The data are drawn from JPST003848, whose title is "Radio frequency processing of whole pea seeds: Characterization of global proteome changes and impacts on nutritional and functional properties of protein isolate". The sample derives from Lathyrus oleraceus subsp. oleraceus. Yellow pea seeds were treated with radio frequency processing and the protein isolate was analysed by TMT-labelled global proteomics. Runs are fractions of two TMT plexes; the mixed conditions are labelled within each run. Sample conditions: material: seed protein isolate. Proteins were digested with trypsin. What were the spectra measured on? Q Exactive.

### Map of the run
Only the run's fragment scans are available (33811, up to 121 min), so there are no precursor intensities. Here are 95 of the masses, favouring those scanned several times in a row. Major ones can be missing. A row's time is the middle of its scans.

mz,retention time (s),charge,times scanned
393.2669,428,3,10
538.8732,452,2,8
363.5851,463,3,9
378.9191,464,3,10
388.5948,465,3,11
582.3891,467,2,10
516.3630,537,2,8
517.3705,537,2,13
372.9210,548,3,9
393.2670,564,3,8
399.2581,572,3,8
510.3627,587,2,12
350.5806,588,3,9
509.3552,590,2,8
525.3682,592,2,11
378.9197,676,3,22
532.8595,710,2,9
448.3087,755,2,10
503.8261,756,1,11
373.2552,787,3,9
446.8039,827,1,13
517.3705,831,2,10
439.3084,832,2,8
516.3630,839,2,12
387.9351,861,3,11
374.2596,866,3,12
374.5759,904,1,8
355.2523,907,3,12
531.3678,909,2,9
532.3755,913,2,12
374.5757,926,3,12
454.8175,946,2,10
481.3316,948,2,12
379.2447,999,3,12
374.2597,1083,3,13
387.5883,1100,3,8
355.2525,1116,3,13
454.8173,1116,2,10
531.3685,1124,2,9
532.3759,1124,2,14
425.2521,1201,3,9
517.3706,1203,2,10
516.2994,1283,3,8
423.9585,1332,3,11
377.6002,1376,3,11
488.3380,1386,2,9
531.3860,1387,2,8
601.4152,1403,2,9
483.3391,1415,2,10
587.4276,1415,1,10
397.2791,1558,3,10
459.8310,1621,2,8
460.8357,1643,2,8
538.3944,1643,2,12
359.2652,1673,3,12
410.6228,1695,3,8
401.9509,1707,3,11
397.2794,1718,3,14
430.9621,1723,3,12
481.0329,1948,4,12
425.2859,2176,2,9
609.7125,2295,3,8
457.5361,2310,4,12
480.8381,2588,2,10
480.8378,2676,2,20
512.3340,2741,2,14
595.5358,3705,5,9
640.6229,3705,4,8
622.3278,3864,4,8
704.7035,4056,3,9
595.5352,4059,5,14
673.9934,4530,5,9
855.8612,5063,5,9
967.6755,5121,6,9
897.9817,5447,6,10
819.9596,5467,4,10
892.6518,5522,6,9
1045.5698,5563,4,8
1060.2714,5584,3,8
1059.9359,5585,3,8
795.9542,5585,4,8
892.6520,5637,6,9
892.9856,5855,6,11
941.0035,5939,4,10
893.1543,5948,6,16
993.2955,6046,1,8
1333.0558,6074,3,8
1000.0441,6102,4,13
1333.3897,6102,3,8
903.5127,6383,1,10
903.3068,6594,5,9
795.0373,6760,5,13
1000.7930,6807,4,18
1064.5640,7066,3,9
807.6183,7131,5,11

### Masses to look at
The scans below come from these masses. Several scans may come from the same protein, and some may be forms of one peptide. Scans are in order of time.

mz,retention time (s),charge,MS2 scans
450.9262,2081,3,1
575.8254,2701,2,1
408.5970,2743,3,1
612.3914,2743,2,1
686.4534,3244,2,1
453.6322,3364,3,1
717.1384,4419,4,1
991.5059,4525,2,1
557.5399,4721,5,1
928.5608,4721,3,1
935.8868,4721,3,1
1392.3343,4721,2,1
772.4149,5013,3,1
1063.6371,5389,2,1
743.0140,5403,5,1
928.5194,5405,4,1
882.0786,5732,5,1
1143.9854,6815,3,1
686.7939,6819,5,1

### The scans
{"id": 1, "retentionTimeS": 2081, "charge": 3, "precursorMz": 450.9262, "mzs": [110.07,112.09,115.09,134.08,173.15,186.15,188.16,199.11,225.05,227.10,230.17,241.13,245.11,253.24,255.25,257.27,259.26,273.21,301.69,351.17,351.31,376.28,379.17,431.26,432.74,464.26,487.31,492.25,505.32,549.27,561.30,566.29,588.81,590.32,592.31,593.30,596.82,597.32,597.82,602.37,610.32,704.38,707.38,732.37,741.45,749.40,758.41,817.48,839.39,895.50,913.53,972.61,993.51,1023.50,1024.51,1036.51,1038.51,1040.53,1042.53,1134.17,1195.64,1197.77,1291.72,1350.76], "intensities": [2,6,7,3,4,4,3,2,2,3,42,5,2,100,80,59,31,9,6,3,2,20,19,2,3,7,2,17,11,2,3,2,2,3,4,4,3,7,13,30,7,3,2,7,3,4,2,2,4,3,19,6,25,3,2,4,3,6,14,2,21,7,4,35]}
Best hit: [+229.1629]-C[+45.9877]LTRPEK[+229.1629]
Estimated probability: 90%
Source protein: Annexin (KIW84_022274, A0A9D4YC37)
Annotation: 112.09 [R-NH3 immonium], 230.17 [cleaved tag], 301.69 [y3^2], 351.17 [a1], 376.28 [y1], 379.17 [b1], 464.26 [a2], 487.31 [y2-H2O], 492.25 [b2], 505.32 [y2], 593.30 [b3], 602.37 [y3], 732.37 [b4-NH3], 741.45 [y4-NH3], 749.40 [b4], 972.61 [y6], 1350.76 [precursor]

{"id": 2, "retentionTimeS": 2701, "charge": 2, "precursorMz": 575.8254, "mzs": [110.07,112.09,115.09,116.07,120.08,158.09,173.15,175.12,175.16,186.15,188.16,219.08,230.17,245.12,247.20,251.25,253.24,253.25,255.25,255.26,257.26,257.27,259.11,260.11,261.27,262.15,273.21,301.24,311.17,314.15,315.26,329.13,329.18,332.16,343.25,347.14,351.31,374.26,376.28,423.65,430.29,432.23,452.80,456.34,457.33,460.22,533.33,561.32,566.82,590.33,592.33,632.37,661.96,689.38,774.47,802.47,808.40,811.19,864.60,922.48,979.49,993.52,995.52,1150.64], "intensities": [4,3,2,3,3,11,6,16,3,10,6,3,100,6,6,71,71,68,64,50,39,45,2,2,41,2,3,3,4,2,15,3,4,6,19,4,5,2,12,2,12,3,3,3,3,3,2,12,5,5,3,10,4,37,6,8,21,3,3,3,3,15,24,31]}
Best hit: [TMT6plex]-ISMAGLSSR
Estimated probability: 99%
Source protein: Aspartate aminotransferase (KIW84_050769, A0A9D5ACJ8)
Annotation: 112.09 [R-NH3 immonium], 158.09 [y1-NH3], 175.12 [y1], 230.17 [cleaved tag], 245.12 [y2-NH3], 262.15 [y2], 315.26 [a1], 332.16 [y3-NH3], 343.25 [b1], 430.29 [b2], 533.33 [a3], 561.32 [b3], 566.82 [precursor-H2O^2], 590.33 [y6], 632.37 [b4], 689.38 [b5], 774.47 [a6], 802.47 [b6], 808.40 [y8], 1150.64 [precursor]

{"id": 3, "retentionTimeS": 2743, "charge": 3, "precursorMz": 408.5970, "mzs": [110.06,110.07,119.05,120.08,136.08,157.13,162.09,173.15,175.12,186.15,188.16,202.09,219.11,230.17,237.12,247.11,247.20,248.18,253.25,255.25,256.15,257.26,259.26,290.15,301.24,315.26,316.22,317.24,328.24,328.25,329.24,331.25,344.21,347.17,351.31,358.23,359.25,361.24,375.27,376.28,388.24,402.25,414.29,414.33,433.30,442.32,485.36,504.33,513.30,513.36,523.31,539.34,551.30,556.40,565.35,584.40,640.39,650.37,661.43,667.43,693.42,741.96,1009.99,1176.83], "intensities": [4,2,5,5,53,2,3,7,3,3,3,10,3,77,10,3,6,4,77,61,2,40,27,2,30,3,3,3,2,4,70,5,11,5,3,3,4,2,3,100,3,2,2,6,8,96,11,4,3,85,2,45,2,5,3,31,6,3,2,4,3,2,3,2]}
Best hit: [TMT6plex]-VLAATYK[TMT6plex]
Estimated probability: 99%
Source protein: Fructose-bisphosphate aldolase, cytoplasmic isozyme 2 (P46257)
Annotation: 136.08 [Y immonium], 230.17 [cleaved tag], 301.24 [a1], 329.24 [b1], 359.25 [y1-NH3], 376.28 [y1], 414.33 [a2], 442.32 [b2], 485.36 [a3], 513.36 [b3], 539.34 [y2], 556.40 [a4], 584.40 [b4], 640.39 [y3], 667.43 [b5-H2O], 693.42 [y4-H2O]

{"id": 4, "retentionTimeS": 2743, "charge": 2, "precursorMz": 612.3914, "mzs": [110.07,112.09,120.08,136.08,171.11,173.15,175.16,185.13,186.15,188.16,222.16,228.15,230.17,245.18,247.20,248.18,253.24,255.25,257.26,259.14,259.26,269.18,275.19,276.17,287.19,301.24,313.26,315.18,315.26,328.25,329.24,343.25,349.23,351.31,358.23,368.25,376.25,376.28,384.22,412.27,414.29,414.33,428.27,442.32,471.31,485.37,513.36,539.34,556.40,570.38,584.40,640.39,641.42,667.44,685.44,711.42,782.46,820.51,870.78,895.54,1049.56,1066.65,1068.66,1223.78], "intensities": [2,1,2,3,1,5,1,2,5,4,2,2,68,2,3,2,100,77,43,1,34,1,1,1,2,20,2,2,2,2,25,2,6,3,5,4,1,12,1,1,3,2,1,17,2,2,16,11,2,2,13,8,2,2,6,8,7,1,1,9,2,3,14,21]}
Same neutral mass as scan 3, at another charge and at about the same time. The peaks in common include that scan's b1, b2, b3, b4, y1, y2 and y3.
Best hit: [TMT6plex]-VLAATYK[TMT6plex]
Estimated probability: 99%
Source protein: Fructose-bisphosphate aldolase, cytoplasmic isozyme 2 (P46257)
Annotation: 136.08 [Y immonium], 230.17 [cleaved tag], 301.24 [a1], 329.24 [b1], 376.28 [y1], 414.33 [a2], 442.32 [b2], 485.37 [a3], 513.36 [b3], 539.34 [y2], 556.40 [a4], 584.40 [b4], 640.39 [y3], 667.44 [b5-H2O], 685.44 [b5], 711.42 [y4], 782.46 [y5], 895.54 [y6], 1223.78 [precursor]

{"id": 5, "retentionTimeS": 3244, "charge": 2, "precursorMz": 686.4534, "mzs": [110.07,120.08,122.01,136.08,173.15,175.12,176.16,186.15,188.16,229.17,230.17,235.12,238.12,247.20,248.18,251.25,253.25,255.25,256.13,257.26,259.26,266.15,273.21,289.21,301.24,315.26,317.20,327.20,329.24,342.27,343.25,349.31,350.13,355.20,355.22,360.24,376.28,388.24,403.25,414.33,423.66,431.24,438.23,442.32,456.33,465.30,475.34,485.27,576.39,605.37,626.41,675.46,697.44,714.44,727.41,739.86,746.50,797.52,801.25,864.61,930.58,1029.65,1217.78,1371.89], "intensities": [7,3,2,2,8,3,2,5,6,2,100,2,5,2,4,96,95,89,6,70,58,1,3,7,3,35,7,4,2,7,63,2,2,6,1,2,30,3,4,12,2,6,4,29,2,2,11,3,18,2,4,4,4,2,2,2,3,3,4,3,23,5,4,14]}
Best hit: [TMT6plex]-IVPSAVTVK[TMT6plex]
Estimated probability: 99%
Source protein: adenylate kinase (KIW84_074780, A0A9D4VSC0)
Annotation: 230.17 [cleaved tag], 238.12 [internal PSA-H2O], 256.13 [internal PSA], 315.26 [a1], 343.25 [b1], 355.20 [internal VPSA], 376.28 [y1], 414.33 [a2], 442.32 [b2], 475.34 [y2], 576.39 [y3], 626.41 [b4], 675.46 [y4], 697.44 [b5], 746.50 [y5], 930.58 [y7], 1029.65 [y8], 1371.89 [precursor]

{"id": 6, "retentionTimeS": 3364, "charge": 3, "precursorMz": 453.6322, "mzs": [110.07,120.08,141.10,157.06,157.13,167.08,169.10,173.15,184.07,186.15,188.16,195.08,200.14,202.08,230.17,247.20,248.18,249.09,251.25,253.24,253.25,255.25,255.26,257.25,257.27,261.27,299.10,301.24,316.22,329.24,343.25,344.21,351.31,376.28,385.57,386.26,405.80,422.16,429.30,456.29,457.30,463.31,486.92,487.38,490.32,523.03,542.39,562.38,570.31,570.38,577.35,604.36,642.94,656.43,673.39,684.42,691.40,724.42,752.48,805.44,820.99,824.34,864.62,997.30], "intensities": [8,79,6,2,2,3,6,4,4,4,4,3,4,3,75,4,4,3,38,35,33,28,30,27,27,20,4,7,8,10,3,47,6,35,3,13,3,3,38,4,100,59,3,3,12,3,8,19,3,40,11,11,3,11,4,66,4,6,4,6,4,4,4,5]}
Best hit: [TMT6plex]-VGALNIVSK[TMT6plex]
Estimated probability: 99%
Source protein: Aspartate aminotransferase (KIW84_050769, A0A9D5ACJ8)
Annotation: 230.17 [cleaved tag], 301.24 [a1], 329.24 [b1], 376.28 [y1], 386.26 [b2], 429.30 [a3], 457.30 [b3], 463.31 [y2], 542.39 [a4], 562.38 [y3], 570.38 [b4], 656.43 [a5], 684.42 [b5]

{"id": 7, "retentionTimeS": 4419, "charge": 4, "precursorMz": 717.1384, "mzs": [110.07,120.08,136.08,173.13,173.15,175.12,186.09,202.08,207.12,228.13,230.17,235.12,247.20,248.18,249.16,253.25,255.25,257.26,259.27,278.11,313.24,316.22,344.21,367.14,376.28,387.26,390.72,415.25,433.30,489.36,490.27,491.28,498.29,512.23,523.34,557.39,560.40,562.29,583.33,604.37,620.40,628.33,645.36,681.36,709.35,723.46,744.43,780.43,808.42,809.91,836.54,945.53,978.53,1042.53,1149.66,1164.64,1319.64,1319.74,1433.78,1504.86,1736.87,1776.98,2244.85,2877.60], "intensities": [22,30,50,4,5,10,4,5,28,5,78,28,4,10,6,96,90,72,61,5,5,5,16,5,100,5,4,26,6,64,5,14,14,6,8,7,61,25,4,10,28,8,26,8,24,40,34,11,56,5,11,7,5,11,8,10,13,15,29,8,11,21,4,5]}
Best hit: not identified

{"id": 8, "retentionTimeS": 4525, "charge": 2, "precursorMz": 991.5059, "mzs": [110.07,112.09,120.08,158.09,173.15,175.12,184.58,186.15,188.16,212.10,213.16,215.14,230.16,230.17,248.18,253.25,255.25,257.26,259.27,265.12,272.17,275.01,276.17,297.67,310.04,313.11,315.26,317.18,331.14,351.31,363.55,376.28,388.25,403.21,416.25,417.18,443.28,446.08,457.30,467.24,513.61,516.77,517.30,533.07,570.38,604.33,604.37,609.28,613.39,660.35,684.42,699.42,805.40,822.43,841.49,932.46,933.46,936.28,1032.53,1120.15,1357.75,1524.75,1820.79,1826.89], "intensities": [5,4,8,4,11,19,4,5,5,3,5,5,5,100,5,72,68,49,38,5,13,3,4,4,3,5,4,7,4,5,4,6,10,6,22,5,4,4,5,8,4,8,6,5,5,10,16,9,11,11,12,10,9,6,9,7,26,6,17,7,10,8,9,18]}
Best hit: [+229.1629]-WTSSNQVLVEIAC[+45.9877]TR
Estimated probability: 90%
Source protein: Annexin (KIW84_022274, A0A9D4YC37)
Annotation: 112.09 [R-NH3 immonium], 158.09 [y1-NH3], 175.12 [y1], 230.17 [cleaved tag], 276.17 [y2], 388.25 [a1], 416.25 [b1], 417.18 [internal SSNQ], 517.30 [b2], 604.33 [b3], 609.28 [y5], 805.40 [b5], 933.46 [b6], 1032.53 [b7]

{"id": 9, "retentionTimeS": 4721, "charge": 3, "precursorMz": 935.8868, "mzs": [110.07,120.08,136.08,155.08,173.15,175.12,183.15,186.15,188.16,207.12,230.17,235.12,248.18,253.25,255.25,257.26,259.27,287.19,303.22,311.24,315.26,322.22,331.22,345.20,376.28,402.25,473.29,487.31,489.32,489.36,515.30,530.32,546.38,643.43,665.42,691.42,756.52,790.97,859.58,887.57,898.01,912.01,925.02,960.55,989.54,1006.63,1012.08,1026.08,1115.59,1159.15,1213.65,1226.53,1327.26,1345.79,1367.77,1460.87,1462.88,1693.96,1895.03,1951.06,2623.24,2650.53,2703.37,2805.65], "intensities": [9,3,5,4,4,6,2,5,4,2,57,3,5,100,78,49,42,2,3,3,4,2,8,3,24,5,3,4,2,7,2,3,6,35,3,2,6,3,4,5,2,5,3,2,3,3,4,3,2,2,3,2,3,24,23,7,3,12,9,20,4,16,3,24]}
Best hit: [TMT6plex]-TAAGK[TMT6plex]PFVDVLNEAGVLPGIK[TMT6plex] with a sodium ion in place of a proton (+21.982 Da); the site is not settled
Estimated probability: 90%
Source protein: Fructose-bisphosphate aldolase, cytoplasmic isozyme 2 (P46257)
Annotation: 120.08 [F immonium], 230.17 [cleaved tag], 303.22 [a1], 322.22 [y4^2], 331.22 [b1], 376.28 [y1], 402.25 [b2], 473.29 [b3], 489.36 [y2], 530.32 [b4], 546.38 [y3], 643.43 [y4], 756.52 [y5], 859.58 [a5], 887.57 [b5], 912.01 [b13^2], 1159.15 [b19^2], 1367.77 [b9], 1693.96 [b12], 1951.06 [b15], 2805.65 [precursor]

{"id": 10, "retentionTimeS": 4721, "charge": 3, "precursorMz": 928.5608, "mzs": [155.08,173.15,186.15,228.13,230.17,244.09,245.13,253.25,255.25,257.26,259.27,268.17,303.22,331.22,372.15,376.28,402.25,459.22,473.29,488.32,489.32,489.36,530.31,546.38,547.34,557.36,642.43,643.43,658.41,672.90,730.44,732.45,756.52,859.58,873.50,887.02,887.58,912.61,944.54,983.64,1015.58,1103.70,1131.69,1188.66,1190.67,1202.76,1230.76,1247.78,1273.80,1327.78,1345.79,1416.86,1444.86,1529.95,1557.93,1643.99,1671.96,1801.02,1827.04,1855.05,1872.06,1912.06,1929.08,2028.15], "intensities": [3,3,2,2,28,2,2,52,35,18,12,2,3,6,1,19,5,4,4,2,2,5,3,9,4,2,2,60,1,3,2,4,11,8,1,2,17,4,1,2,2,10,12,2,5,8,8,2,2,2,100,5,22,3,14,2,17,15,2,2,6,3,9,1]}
Against scan 9, this peptide measures about 21.98 Da lighter. The peaks in common include scan 9's b3, b4, b5, y1, y2, y3, y4 and y5. Shifted by that mass: that scan's b9 to 1345.79, b15 to 1929.08.
Best hit: [TMT6plex]-TAAGK[TMT6plex]PFVDVLNEAGVLPGIK[TMT6plex]
Estimated probability: 99%
Source protein: Fructose-bisphosphate aldolase, cytoplasmic isozyme 2 (P46257)
Annotation: 155.08 [internal PG], 228.13 [internal LN], 230.17 [cleaved tag], 244.09 [internal NE], 245.13 [internal PF], 268.17 [internal LPG], 303.22 [a1], 331.22 [b1], 372.15 [internal NEAG], 376.28 [y1], 402.25 [b2], 459.22 [internal PFVD], 473.29 [b3], 489.36 [y2], 530.31 [b4], 546.38 [y3], 557.36 [internal AAGK[TMT6plex]], 643.43 [y4], 756.52 [y5], 859.58 [a5], 887.58 [b5], 912.61 [y7], 983.64 [y8], 1103.70 [a7], 1131.69 [b7], 1202.76 [a8], 1230.76 [b8], 1327.78 [b9-H2O], 1345.79 [b9], 1416.86 [a10], 1444.86 [b10], 1529.95 [a11], 1557.93 [b11], 1801.02 [b13], 1855.05 [b14-NH3], 1872.06 [b14], 1912.06 [b15-NH3], 1929.08 [b15], 2028.15 [b16]

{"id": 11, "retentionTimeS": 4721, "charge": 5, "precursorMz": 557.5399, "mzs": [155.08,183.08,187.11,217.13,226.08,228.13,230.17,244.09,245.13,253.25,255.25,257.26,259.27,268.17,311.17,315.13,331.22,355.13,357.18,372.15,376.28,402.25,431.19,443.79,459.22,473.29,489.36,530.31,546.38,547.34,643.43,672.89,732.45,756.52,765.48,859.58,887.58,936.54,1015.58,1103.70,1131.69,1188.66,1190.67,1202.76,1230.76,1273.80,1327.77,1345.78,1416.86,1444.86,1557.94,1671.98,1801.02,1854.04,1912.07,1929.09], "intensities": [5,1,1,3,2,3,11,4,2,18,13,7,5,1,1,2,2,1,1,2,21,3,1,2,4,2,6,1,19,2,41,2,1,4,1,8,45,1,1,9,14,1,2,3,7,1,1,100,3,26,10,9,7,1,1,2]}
Same neutral mass as scan 10, at another charge and at about the same time. Recurring here: that scan's b11, b13, b15, y1, y2, y3, y4 and y5.
Best hit: [TMT6plex]-TAAGK[TMT6plex]PFVDVLNEAGVLPGIK[TMT6plex]
Estimated probability: 99%
Source protein: Fructose-bisphosphate aldolase, cytoplasmic isozyme 2 (P46257)
Annotation: 155.08 [internal PG], 217.13 [internal PF-CO], 226.08 [internal NE-H2O], 228.13 [internal LN], 230.17 [cleaved tag], 244.09 [internal NE], 245.13 [internal PF], 268.17 [internal LPG], 315.13 [internal NEA], 331.22 [b1], 357.18 [internal LNE], 372.15 [internal NEAG], 376.28 [y1], 402.25 [b2], 459.22 [internal PFVD], 473.29 [b3], 489.36 [y2], 530.31 [b4], 546.38 [y3], 643.43 [y4], 756.52 [y5], 859.58 [a5], 887.58 [b5], 936.54 [b14^2], 1103.70 [a7], 1131.69 [b7], 1202.76 [a8], 1230.76 [b8], 1327.77 [b9-H2O], 1345.78 [b9], 1416.86 [a10], 1444.86 [b10], 1557.94 [b11], 1671.98 [b12], 1801.02 [b13], 1854.04 [b14-H2O], 1912.07 [b15-NH3], 1929.09 [b15]

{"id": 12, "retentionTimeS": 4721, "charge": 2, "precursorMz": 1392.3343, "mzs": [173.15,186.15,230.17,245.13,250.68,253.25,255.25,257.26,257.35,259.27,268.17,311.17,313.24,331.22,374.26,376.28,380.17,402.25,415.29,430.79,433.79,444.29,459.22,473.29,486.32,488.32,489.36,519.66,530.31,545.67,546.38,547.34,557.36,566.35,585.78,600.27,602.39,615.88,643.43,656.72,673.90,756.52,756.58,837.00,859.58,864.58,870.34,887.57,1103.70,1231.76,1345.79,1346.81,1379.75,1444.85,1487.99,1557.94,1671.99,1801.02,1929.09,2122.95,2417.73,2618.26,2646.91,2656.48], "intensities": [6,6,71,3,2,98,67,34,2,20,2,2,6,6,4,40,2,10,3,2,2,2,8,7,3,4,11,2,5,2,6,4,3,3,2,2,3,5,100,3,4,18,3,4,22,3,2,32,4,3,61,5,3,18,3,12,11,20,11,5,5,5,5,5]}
Same neutral mass as scan 10, at another charge and at about the same time. The peaks in common include that scan's b11, b13, b15, y1, y2, y3, y4 and y5.
Best hit: [TMT6plex]-TAAGK[TMT6plex]PFVDVLNEAGVLPGIK[TMT6plex]
Estimated probability: 99%
Source protein: Fructose-bisphosphate aldolase, cytoplasmic isozyme 2 (P46257)
Annotation: 230.17 [cleaved tag], 245.13 [internal PF], 268.17 [internal LPG], 331.22 [b1], 374.26 [a2], 376.28 [y1], 402.25 [b2], 415.29 [internal GK[TMT6plex]], 459.22 [internal PFVD], 473.29 [b3], 486.32 [internal AGK[TMT6plex]], 489.36 [y2], 530.31 [b4], 546.38 [y3], 557.36 [internal AAGK[TMT6plex]], 602.39 [internal K[TMT6plex]PF], 643.43 [y4], 756.52 [y5], 859.58 [a5], 887.57 [b5], 1345.79 [b9], 1444.85 [b10], 1557.94 [b11], 1671.99 [b12], 1801.02 [b13], 1929.09 [b15]

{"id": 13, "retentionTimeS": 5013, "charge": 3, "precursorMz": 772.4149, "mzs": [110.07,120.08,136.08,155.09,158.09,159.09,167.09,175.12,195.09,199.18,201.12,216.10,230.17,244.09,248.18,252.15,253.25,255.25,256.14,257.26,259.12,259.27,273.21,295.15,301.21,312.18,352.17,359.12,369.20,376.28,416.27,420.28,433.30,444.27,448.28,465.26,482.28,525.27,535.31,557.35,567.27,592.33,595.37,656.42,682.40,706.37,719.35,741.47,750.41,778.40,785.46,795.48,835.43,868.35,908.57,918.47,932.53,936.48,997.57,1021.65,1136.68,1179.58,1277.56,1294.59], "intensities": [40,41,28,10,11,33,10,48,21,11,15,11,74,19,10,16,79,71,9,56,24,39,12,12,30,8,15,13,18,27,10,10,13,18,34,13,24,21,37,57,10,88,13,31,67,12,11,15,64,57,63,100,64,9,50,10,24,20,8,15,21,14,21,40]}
Best hit: [TMT6plex]-AFSGWGTNEDLIISILGHR
Estimated probability: 99%
Source protein: Annexin (KIW84_022274, A0A9D4YC37)
Annotation: 110.07 [H immonium], 120.08 [F immonium], 158.09 [y1-NH3], 159.09 [W immonium], 167.09 [internal GH-CO], 175.12 [y1], 195.09 [internal GH], 201.12 [internal IS], 216.10 [internal TN], 230.17 [cleaved tag], 244.09 [internal NE], 273.21 [a1], 295.15 [y2-NH3], 301.21 [b1], 312.18 [y2], 352.17 [y3-NH3], 359.12 [internal NED], 369.20 [y3], 420.28 [a2], 448.28 [b2], 465.26 [y4-NH3], 482.28 [y4], 535.31 [b3], 592.33 [b4], 595.37 [y5], 682.40 [y6], 750.41 [a5], 778.40 [b5], 795.48 [y7], 835.43 [b6], 908.57 [y8], 918.47 [b7-H2O], 936.48 [b7], 1021.65 [y9], 1136.68 [y10], 1277.56 [b10-NH3], 1294.59 [b10]

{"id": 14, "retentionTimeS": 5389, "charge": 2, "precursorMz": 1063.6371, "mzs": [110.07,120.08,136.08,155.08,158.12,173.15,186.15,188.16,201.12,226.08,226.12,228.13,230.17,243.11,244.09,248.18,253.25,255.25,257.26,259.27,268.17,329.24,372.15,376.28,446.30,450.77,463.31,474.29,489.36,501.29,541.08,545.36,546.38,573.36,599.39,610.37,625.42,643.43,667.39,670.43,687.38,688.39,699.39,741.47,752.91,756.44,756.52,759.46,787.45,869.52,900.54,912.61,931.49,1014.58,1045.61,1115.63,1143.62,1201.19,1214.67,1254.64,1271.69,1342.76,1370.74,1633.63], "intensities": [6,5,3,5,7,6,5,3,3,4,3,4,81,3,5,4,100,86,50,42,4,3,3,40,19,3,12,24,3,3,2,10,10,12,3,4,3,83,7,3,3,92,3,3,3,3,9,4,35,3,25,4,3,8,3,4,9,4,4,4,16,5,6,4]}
Compared with scan 12, this peptide measures about 657.39 Da lighter. Recurring here: that scan's y1, y2, y3, y4 and y5. Shifted by that mass: that scan's b9 to 688.39 (b4 here), b10 to 787.45 (b5 here), b11 to 900.54 (b6 here), b12 to 1014.58 (b7 here), b13 to 1143.62 (b8 here).
Best hit: [TMT6plex]-PFVDVLNEAGVLPGIK[TMT6plex]
Estimated probability: 99%
Source protein: Fructose-bisphosphate aldolase, cytoplasmic isozyme 2 (P46257)
Annotation: 120.08 [F immonium], 155.08 [internal PG], 226.08 [internal NE-H2O], 228.13 [internal LN], 230.17 [cleaved tag], 244.09 [internal NE], 268.17 [internal LPG], 372.15 [internal NEAG], 376.28 [y1], 446.30 [a2], 474.29 [b2], 489.36 [y2], 545.36 [a3], 546.38 [y3], 573.36 [b3], 625.42 [y4-H2O], 643.43 [y4], 688.39 [b4], 756.52 [y5], 759.46 [a5], 787.45 [b5], 900.54 [b6], 912.61 [y7], 1014.58 [b7], 1115.63 [a8], 1143.62 [b8], 1214.67 [b9], 1271.69 [b10], 1342.76 [a11], 1370.74 [b11]

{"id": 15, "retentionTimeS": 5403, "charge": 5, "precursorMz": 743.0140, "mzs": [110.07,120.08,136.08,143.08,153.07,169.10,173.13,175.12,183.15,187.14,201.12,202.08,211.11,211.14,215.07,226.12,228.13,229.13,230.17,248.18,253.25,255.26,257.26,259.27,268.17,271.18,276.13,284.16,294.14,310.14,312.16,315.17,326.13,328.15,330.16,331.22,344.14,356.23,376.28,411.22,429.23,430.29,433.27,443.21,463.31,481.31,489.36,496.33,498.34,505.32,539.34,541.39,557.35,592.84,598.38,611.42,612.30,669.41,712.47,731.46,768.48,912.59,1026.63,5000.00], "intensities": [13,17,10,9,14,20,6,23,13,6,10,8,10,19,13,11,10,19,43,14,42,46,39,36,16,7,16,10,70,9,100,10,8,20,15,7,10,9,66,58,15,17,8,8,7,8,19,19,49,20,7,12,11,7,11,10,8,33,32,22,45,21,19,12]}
Best hit: [TMT6plex]-TVPAAVPAVVFLSGGQSEEEASVNLNAINQIK[TMT6plex]
Estimated probability: 90%
Source protein: Fructose-bisphosphate aldolase, cytoplasmic isozyme 2 (P46257)
Annotation: 120.08 [F immonium], 230.17 [cleaved tag], 331.22 [b1], 376.28 [y1], 430.29 [b2], 489.36 [y2], 598.38 [b4], 669.41 [b5], 731.46 [y4], 768.48 [b6]

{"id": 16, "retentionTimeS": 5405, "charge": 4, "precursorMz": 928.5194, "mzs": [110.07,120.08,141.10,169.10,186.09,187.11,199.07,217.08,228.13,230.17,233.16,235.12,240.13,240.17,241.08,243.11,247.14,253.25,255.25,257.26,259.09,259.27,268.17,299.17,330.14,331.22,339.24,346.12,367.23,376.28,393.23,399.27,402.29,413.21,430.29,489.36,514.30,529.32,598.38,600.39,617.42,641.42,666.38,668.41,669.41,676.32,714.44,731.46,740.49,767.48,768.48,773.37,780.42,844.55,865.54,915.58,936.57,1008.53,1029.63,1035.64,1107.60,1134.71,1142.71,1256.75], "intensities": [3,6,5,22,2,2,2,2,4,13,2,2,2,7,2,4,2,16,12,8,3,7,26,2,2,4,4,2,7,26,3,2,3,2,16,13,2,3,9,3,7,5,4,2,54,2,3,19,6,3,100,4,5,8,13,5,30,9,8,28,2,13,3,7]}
Same neutral mass as scan 15, in a different charge state and at about the same time. Recurring here: that scan's b1, b2, b4, b5, b6, y1, y2 and y4.
Best hit: [TMT6plex]-TVPAAVPAVVFLSGGQSEEEASVNLNAINQIK[TMT6plex]
Estimated probability: 99%
Source protein: Fructose-bisphosphate aldolase, cytoplasmic isozyme 2 (P46257)
Annotation: 120.08 [F immonium], 141.10 [internal PA-CO], 169.10 [internal PA], 186.09 [internal GQ], 187.11 [internal SV], 199.07 [internal SE-H2O], 217.08 [internal SE], 228.13 [internal NL], 230.17 [cleaved tag], 240.13 [internal PAA], 241.08 [internal EE-H2O], 243.11 [internal NQ], 247.14 [internal VF], 259.09 [internal EE], 268.17 [internal VPA], 299.17 [internal LNA], 330.14 [internal SGGQ], 331.22 [b1], 346.12 [internal SEE], 367.23 [internal VPAV], 376.28 [y1], 402.29 [a2], 413.21 [internal NLNA], 430.29 [b2], 489.36 [y2], 514.30 [internal PAVVF], 598.38 [b4], 600.39 [y3-NH3], 617.42 [y3], 641.42 [a5], 669.41 [b5], 714.44 [y4-NH3], 731.46 [y4], 740.49 [a6], 768.48 [b6], 844.55 [y5], 865.54 [b7], 915.58 [y6], 936.57 [b8], 1029.63 [y7], 1035.64 [b9], 1134.71 [b10], 1142.71 [y8], 1256.75 [y9]

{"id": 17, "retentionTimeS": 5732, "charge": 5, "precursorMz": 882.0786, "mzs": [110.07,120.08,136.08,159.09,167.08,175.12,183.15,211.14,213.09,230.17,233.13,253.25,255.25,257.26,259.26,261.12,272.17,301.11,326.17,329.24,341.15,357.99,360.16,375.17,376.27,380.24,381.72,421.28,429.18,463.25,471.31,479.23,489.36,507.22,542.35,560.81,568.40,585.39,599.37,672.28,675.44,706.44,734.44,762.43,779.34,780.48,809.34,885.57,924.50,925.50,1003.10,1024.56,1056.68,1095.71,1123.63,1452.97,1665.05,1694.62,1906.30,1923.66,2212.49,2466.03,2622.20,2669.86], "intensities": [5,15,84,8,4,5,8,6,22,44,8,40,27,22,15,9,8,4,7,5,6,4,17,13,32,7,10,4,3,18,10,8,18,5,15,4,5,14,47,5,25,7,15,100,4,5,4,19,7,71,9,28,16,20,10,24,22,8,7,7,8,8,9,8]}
Best hit: [TMT6plex]-VAAAGYYVVVPDFFNGEPYNPENPNK[TMT6plex]PLPIWIK[TMT6plex]
Estimated probability: 90%
Source protein: Dienelactone hydrolase domain-containing protein (KIW84_041102, A0A9D4XC42)
Annotation: 120.08 [F immonium], 136.08 [Y immonium], 159.09 [W immonium], 183.15 [internal PL-CO], 211.14 [internal PL], 213.09 [internal PD], 230.17 [cleaved tag], 233.13 [internal PY-CO], 261.12 [internal PY], 301.11 [internal NGE], 329.24 [b1], 341.15 [internal NPE], 360.16 [internal PDF], 375.17 [internal PYN], 376.27 [y1], 421.28 [internal PLPI], 471.31 [b3], 489.36 [y2], 507.22 [internal PDFF], 542.35 [b4], 568.40 [internal K[TMT6plex]PL], 599.37 [b5], 675.44 [y3], 734.44 [a6], 762.43 [b6], 885.57 [y5], 925.50 [b7], 1024.56 [b8], 1095.71 [y7], 1123.63 [b9], 1452.97 [y8]

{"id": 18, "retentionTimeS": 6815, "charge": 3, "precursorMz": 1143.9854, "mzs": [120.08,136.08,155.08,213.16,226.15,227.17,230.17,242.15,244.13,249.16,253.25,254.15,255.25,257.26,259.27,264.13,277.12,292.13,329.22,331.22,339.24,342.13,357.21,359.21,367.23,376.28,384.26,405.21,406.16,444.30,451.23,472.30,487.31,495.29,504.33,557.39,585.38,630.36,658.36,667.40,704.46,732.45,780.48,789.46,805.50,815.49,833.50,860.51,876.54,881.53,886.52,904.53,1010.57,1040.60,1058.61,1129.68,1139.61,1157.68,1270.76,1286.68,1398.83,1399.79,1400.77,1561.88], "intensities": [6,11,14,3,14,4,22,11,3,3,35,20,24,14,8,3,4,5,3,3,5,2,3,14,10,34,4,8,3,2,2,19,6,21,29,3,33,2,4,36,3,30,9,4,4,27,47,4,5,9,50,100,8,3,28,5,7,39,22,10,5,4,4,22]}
Best hit: [TMT6plex]-ELLFTAPGVLQYLSGVILFEETLYQK[TMT6plex]
Estimated probability: 99%
Source protein: a variant or close relative of Fructose-bisphosphate aldolase, cytoplasmic isozyme 2 (P46257)
Annotation: 120.08 [F immonium], 136.08 [Y immonium], 155.08 [internal PG], 213.16 [internal VL], 227.17 [internal LL], 230.17 [cleaved tag], 242.15 [internal LQ], 244.13 [internal SGV], 254.15 [internal PGV], 264.13 [internal QY-CO], 277.12 [internal FE], 292.13 [internal QY], 331.22 [a1], 357.21 [internal LSGV], 359.21 [b1], 367.23 [internal PGVL], 376.28 [y1], 405.21 [internal LQY], 406.16 [internal FEE], 444.30 [a2], 472.30 [b2], 487.31 [y2-NH3], 495.29 [internal PGVLQ], 504.33 [y2], 557.39 [a3], 585.38 [b3], 658.36 [internal PGVLQY], 667.40 [y3], 704.46 [a4], 732.45 [b4], 780.48 [y4], 805.50 [a5], 815.49 [b5-H2O], 833.50 [b5], 876.54 [a6], 881.53 [y5], 886.52 [b6-H2O], 904.53 [b6], 1010.57 [y6], 1040.60 [b8-H2O], 1058.61 [b8], 1129.68 [a9], 1139.61 [y7], 1157.68 [b9], 1270.76 [b10], 1286.68 [y8], 1398.83 [b11], 1561.88 [b12]

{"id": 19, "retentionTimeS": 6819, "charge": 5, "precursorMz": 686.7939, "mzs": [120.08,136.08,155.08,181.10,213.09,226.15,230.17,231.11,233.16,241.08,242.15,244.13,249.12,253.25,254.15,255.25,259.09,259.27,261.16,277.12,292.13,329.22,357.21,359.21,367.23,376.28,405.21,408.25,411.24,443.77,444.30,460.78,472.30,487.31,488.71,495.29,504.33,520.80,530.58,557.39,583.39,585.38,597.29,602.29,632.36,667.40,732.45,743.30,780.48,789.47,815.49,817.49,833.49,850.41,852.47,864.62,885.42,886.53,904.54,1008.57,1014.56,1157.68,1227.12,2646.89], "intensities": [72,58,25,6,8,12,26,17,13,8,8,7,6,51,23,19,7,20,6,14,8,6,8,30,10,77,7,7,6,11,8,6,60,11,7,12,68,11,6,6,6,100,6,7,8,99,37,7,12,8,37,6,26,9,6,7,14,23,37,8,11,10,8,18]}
Same neutral mass as scan 18, at another charge and at about the same time. Recurring here: that scan's b4, b5, b6, b9, y1, y2, y3 and y4.
Best hit: [TMT6plex]-ELLFTAPGVLQYLSGVILFEETLYQK[TMT6plex]
Estimated probability: 90%
Source protein: a variant or close relative of Fructose-bisphosphate aldolase, cytoplasmic isozyme 2 (P46257)
Annotation: 120.08 [F immonium], 136.08 [Y immonium], 155.08 [internal PG], 230.17 [cleaved tag], 231.11 [internal FT-H2O], 233.16 [internal LF-CO], 241.08 [internal EE-H2O], 242.15 [internal LQ], 244.13 [internal SGV], 249.12 [internal FT], 254.15 [internal PGV], 259.09 [internal EE], 261.16 [internal LF], 277.12 [internal FE], 292.13 [internal QY], 357.21 [internal LSGV], 359.21 [b1], 367.23 [internal PGVL], 376.28 [y1], 405.21 [internal LQY], 444.30 [a2], 472.30 [b2], 487.31 [y2-NH3], 495.29 [internal PGVLQ], 504.33 [y2], 557.39 [a3], 585.38 [b3], 667.40 [y3], 732.45 [b4], 780.48 [y4], 815.49 [b5-H2O], 833.49 [b5], 886.53 [b6-H2O], 904.54 [b6], 1157.68 [b9]

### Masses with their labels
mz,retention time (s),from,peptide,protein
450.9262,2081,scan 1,[+229.1629]-C[+45.9877]LTRPEK[+229.1629],Annexin (A0A9D4YC37)
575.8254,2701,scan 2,[TMT6plex]-ISMAGLSSR,Aspartate aminotransferase (A0A9D5ACJ8)
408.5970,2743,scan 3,[TMT6plex]-VLAATYK[TMT6plex],"Fructose-bisphosphate aldolase, cytoplasmic isozyme 2 (P46257)"
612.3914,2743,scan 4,[TMT6plex]-VLAATYK[TMT6plex],"Fructose-bisphosphate aldolase, cytoplasmic isozyme 2 (P46257)"
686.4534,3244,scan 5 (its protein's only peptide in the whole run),[TMT6plex]-IVPSAVTVK[TMT6plex],adenylate kinase (A0A9D4VSC0) (rests on one peptide)
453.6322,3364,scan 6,[TMT6plex]-VGALNIVSK[TMT6plex],Aspartate aminotransferase (A0A9D5ACJ8)
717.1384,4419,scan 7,unlabelled,-
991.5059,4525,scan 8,[+229.1629]-WTSSNQVLVEIAC[+45.9877]TR,Annexin (A0A9D4YC37)
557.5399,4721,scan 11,[TMT6plex]-TAAGK[TMT6plex]PFVDVLNEAGVLPGIK[TMT6plex],"Fructose-bisphosphate aldolase, cytoplasmic isozyme 2 (P46257)"
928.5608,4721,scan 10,[TMT6plex]-TAAGK[TMT6plex]PFVDVLNEAGVLPGIK[TMT6plex],"Fructose-bisphosphate aldolase, cytoplasmic isozyme 2 (P46257)"
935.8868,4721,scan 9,"[TMT6plex]-TAAGK[TMT6plex]PFVDVLNEAGVLPGIK[TMT6plex] and a sodium ion in place of a proton (+21.982 Da), position not fixed by the fragments","Fructose-bisphosphate aldolase, cytoplasmic isozyme 2 (P46257)"
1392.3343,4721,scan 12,[TMT6plex]-TAAGK[TMT6plex]PFVDVLNEAGVLPGIK[TMT6plex],"Fructose-bisphosphate aldolase, cytoplasmic isozyme 2 (P46257)"
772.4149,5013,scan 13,[TMT6plex]-AFSGWGTNEDLIISILGHR,Annexin (A0A9D4YC37)
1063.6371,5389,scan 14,[TMT6plex]-PFVDVLNEAGVLPGIK[TMT6plex],"Fructose-bisphosphate aldolase, cytoplasmic isozyme 2 (P46257)"
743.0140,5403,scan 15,[TMT6plex]-TVPAAVPAVVFLSGGQSEEEASVNLNAINQIK[TMT6plex],"Fructose-bisphosphate aldolase, cytoplasmic isozyme 2 (P46257)"
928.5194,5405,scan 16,[TMT6plex]-TVPAAVPAVVFLSGGQSEEEASVNLNAINQIK[TMT6plex],"Fructose-bisphosphate aldolase, cytoplasmic isozyme 2 (P46257)"
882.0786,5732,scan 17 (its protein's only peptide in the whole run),[TMT6plex]-VAAAGYYVVVPDFFNGEPYNPENPNK[TMT6plex]PLPIWIK[TMT6plex],Dienelactone hydrolase domain-containing protein (A0A9D4XC42) (rests on one peptide)
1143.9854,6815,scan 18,[TMT6plex]-ELLFTAPGVLQYLSGVILFEETLYQK[TMT6plex],"a variant or close relative of Fructose-bisphosphate aldolase, cytoplasmic isozyme 2 (P46257)"
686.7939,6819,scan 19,[TMT6plex]-ELLFTAPGVLQYLSGVILFEETLYQK[TMT6plex],"a variant or close relative of Fructose-bisphosphate aldolase, cytoplasmic isozyme 2 (P46257)"

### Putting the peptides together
- Scans 1, 8 and 13: 3 peptides of Annexin (KIW84_022274, A0A9D4YC37). These scans cover residues 23-41, 99-113 and 238-244 of its 316 residues.
- Scans 2 and 6: 2 peptides of Aspartate aminotransferase (KIW84_050769, A0A9D5ACJ8). These scans cover residues 311-319 and 431-439 of its 456 residues.
- Scans 3, 4, 9, 10, 11, 12, 14, 15, 16, 18 and 19: 5 peptides of Fructose-bisphosphate aldolase, cytoplasmic isozyme 2 (P46257) or of its close relatives.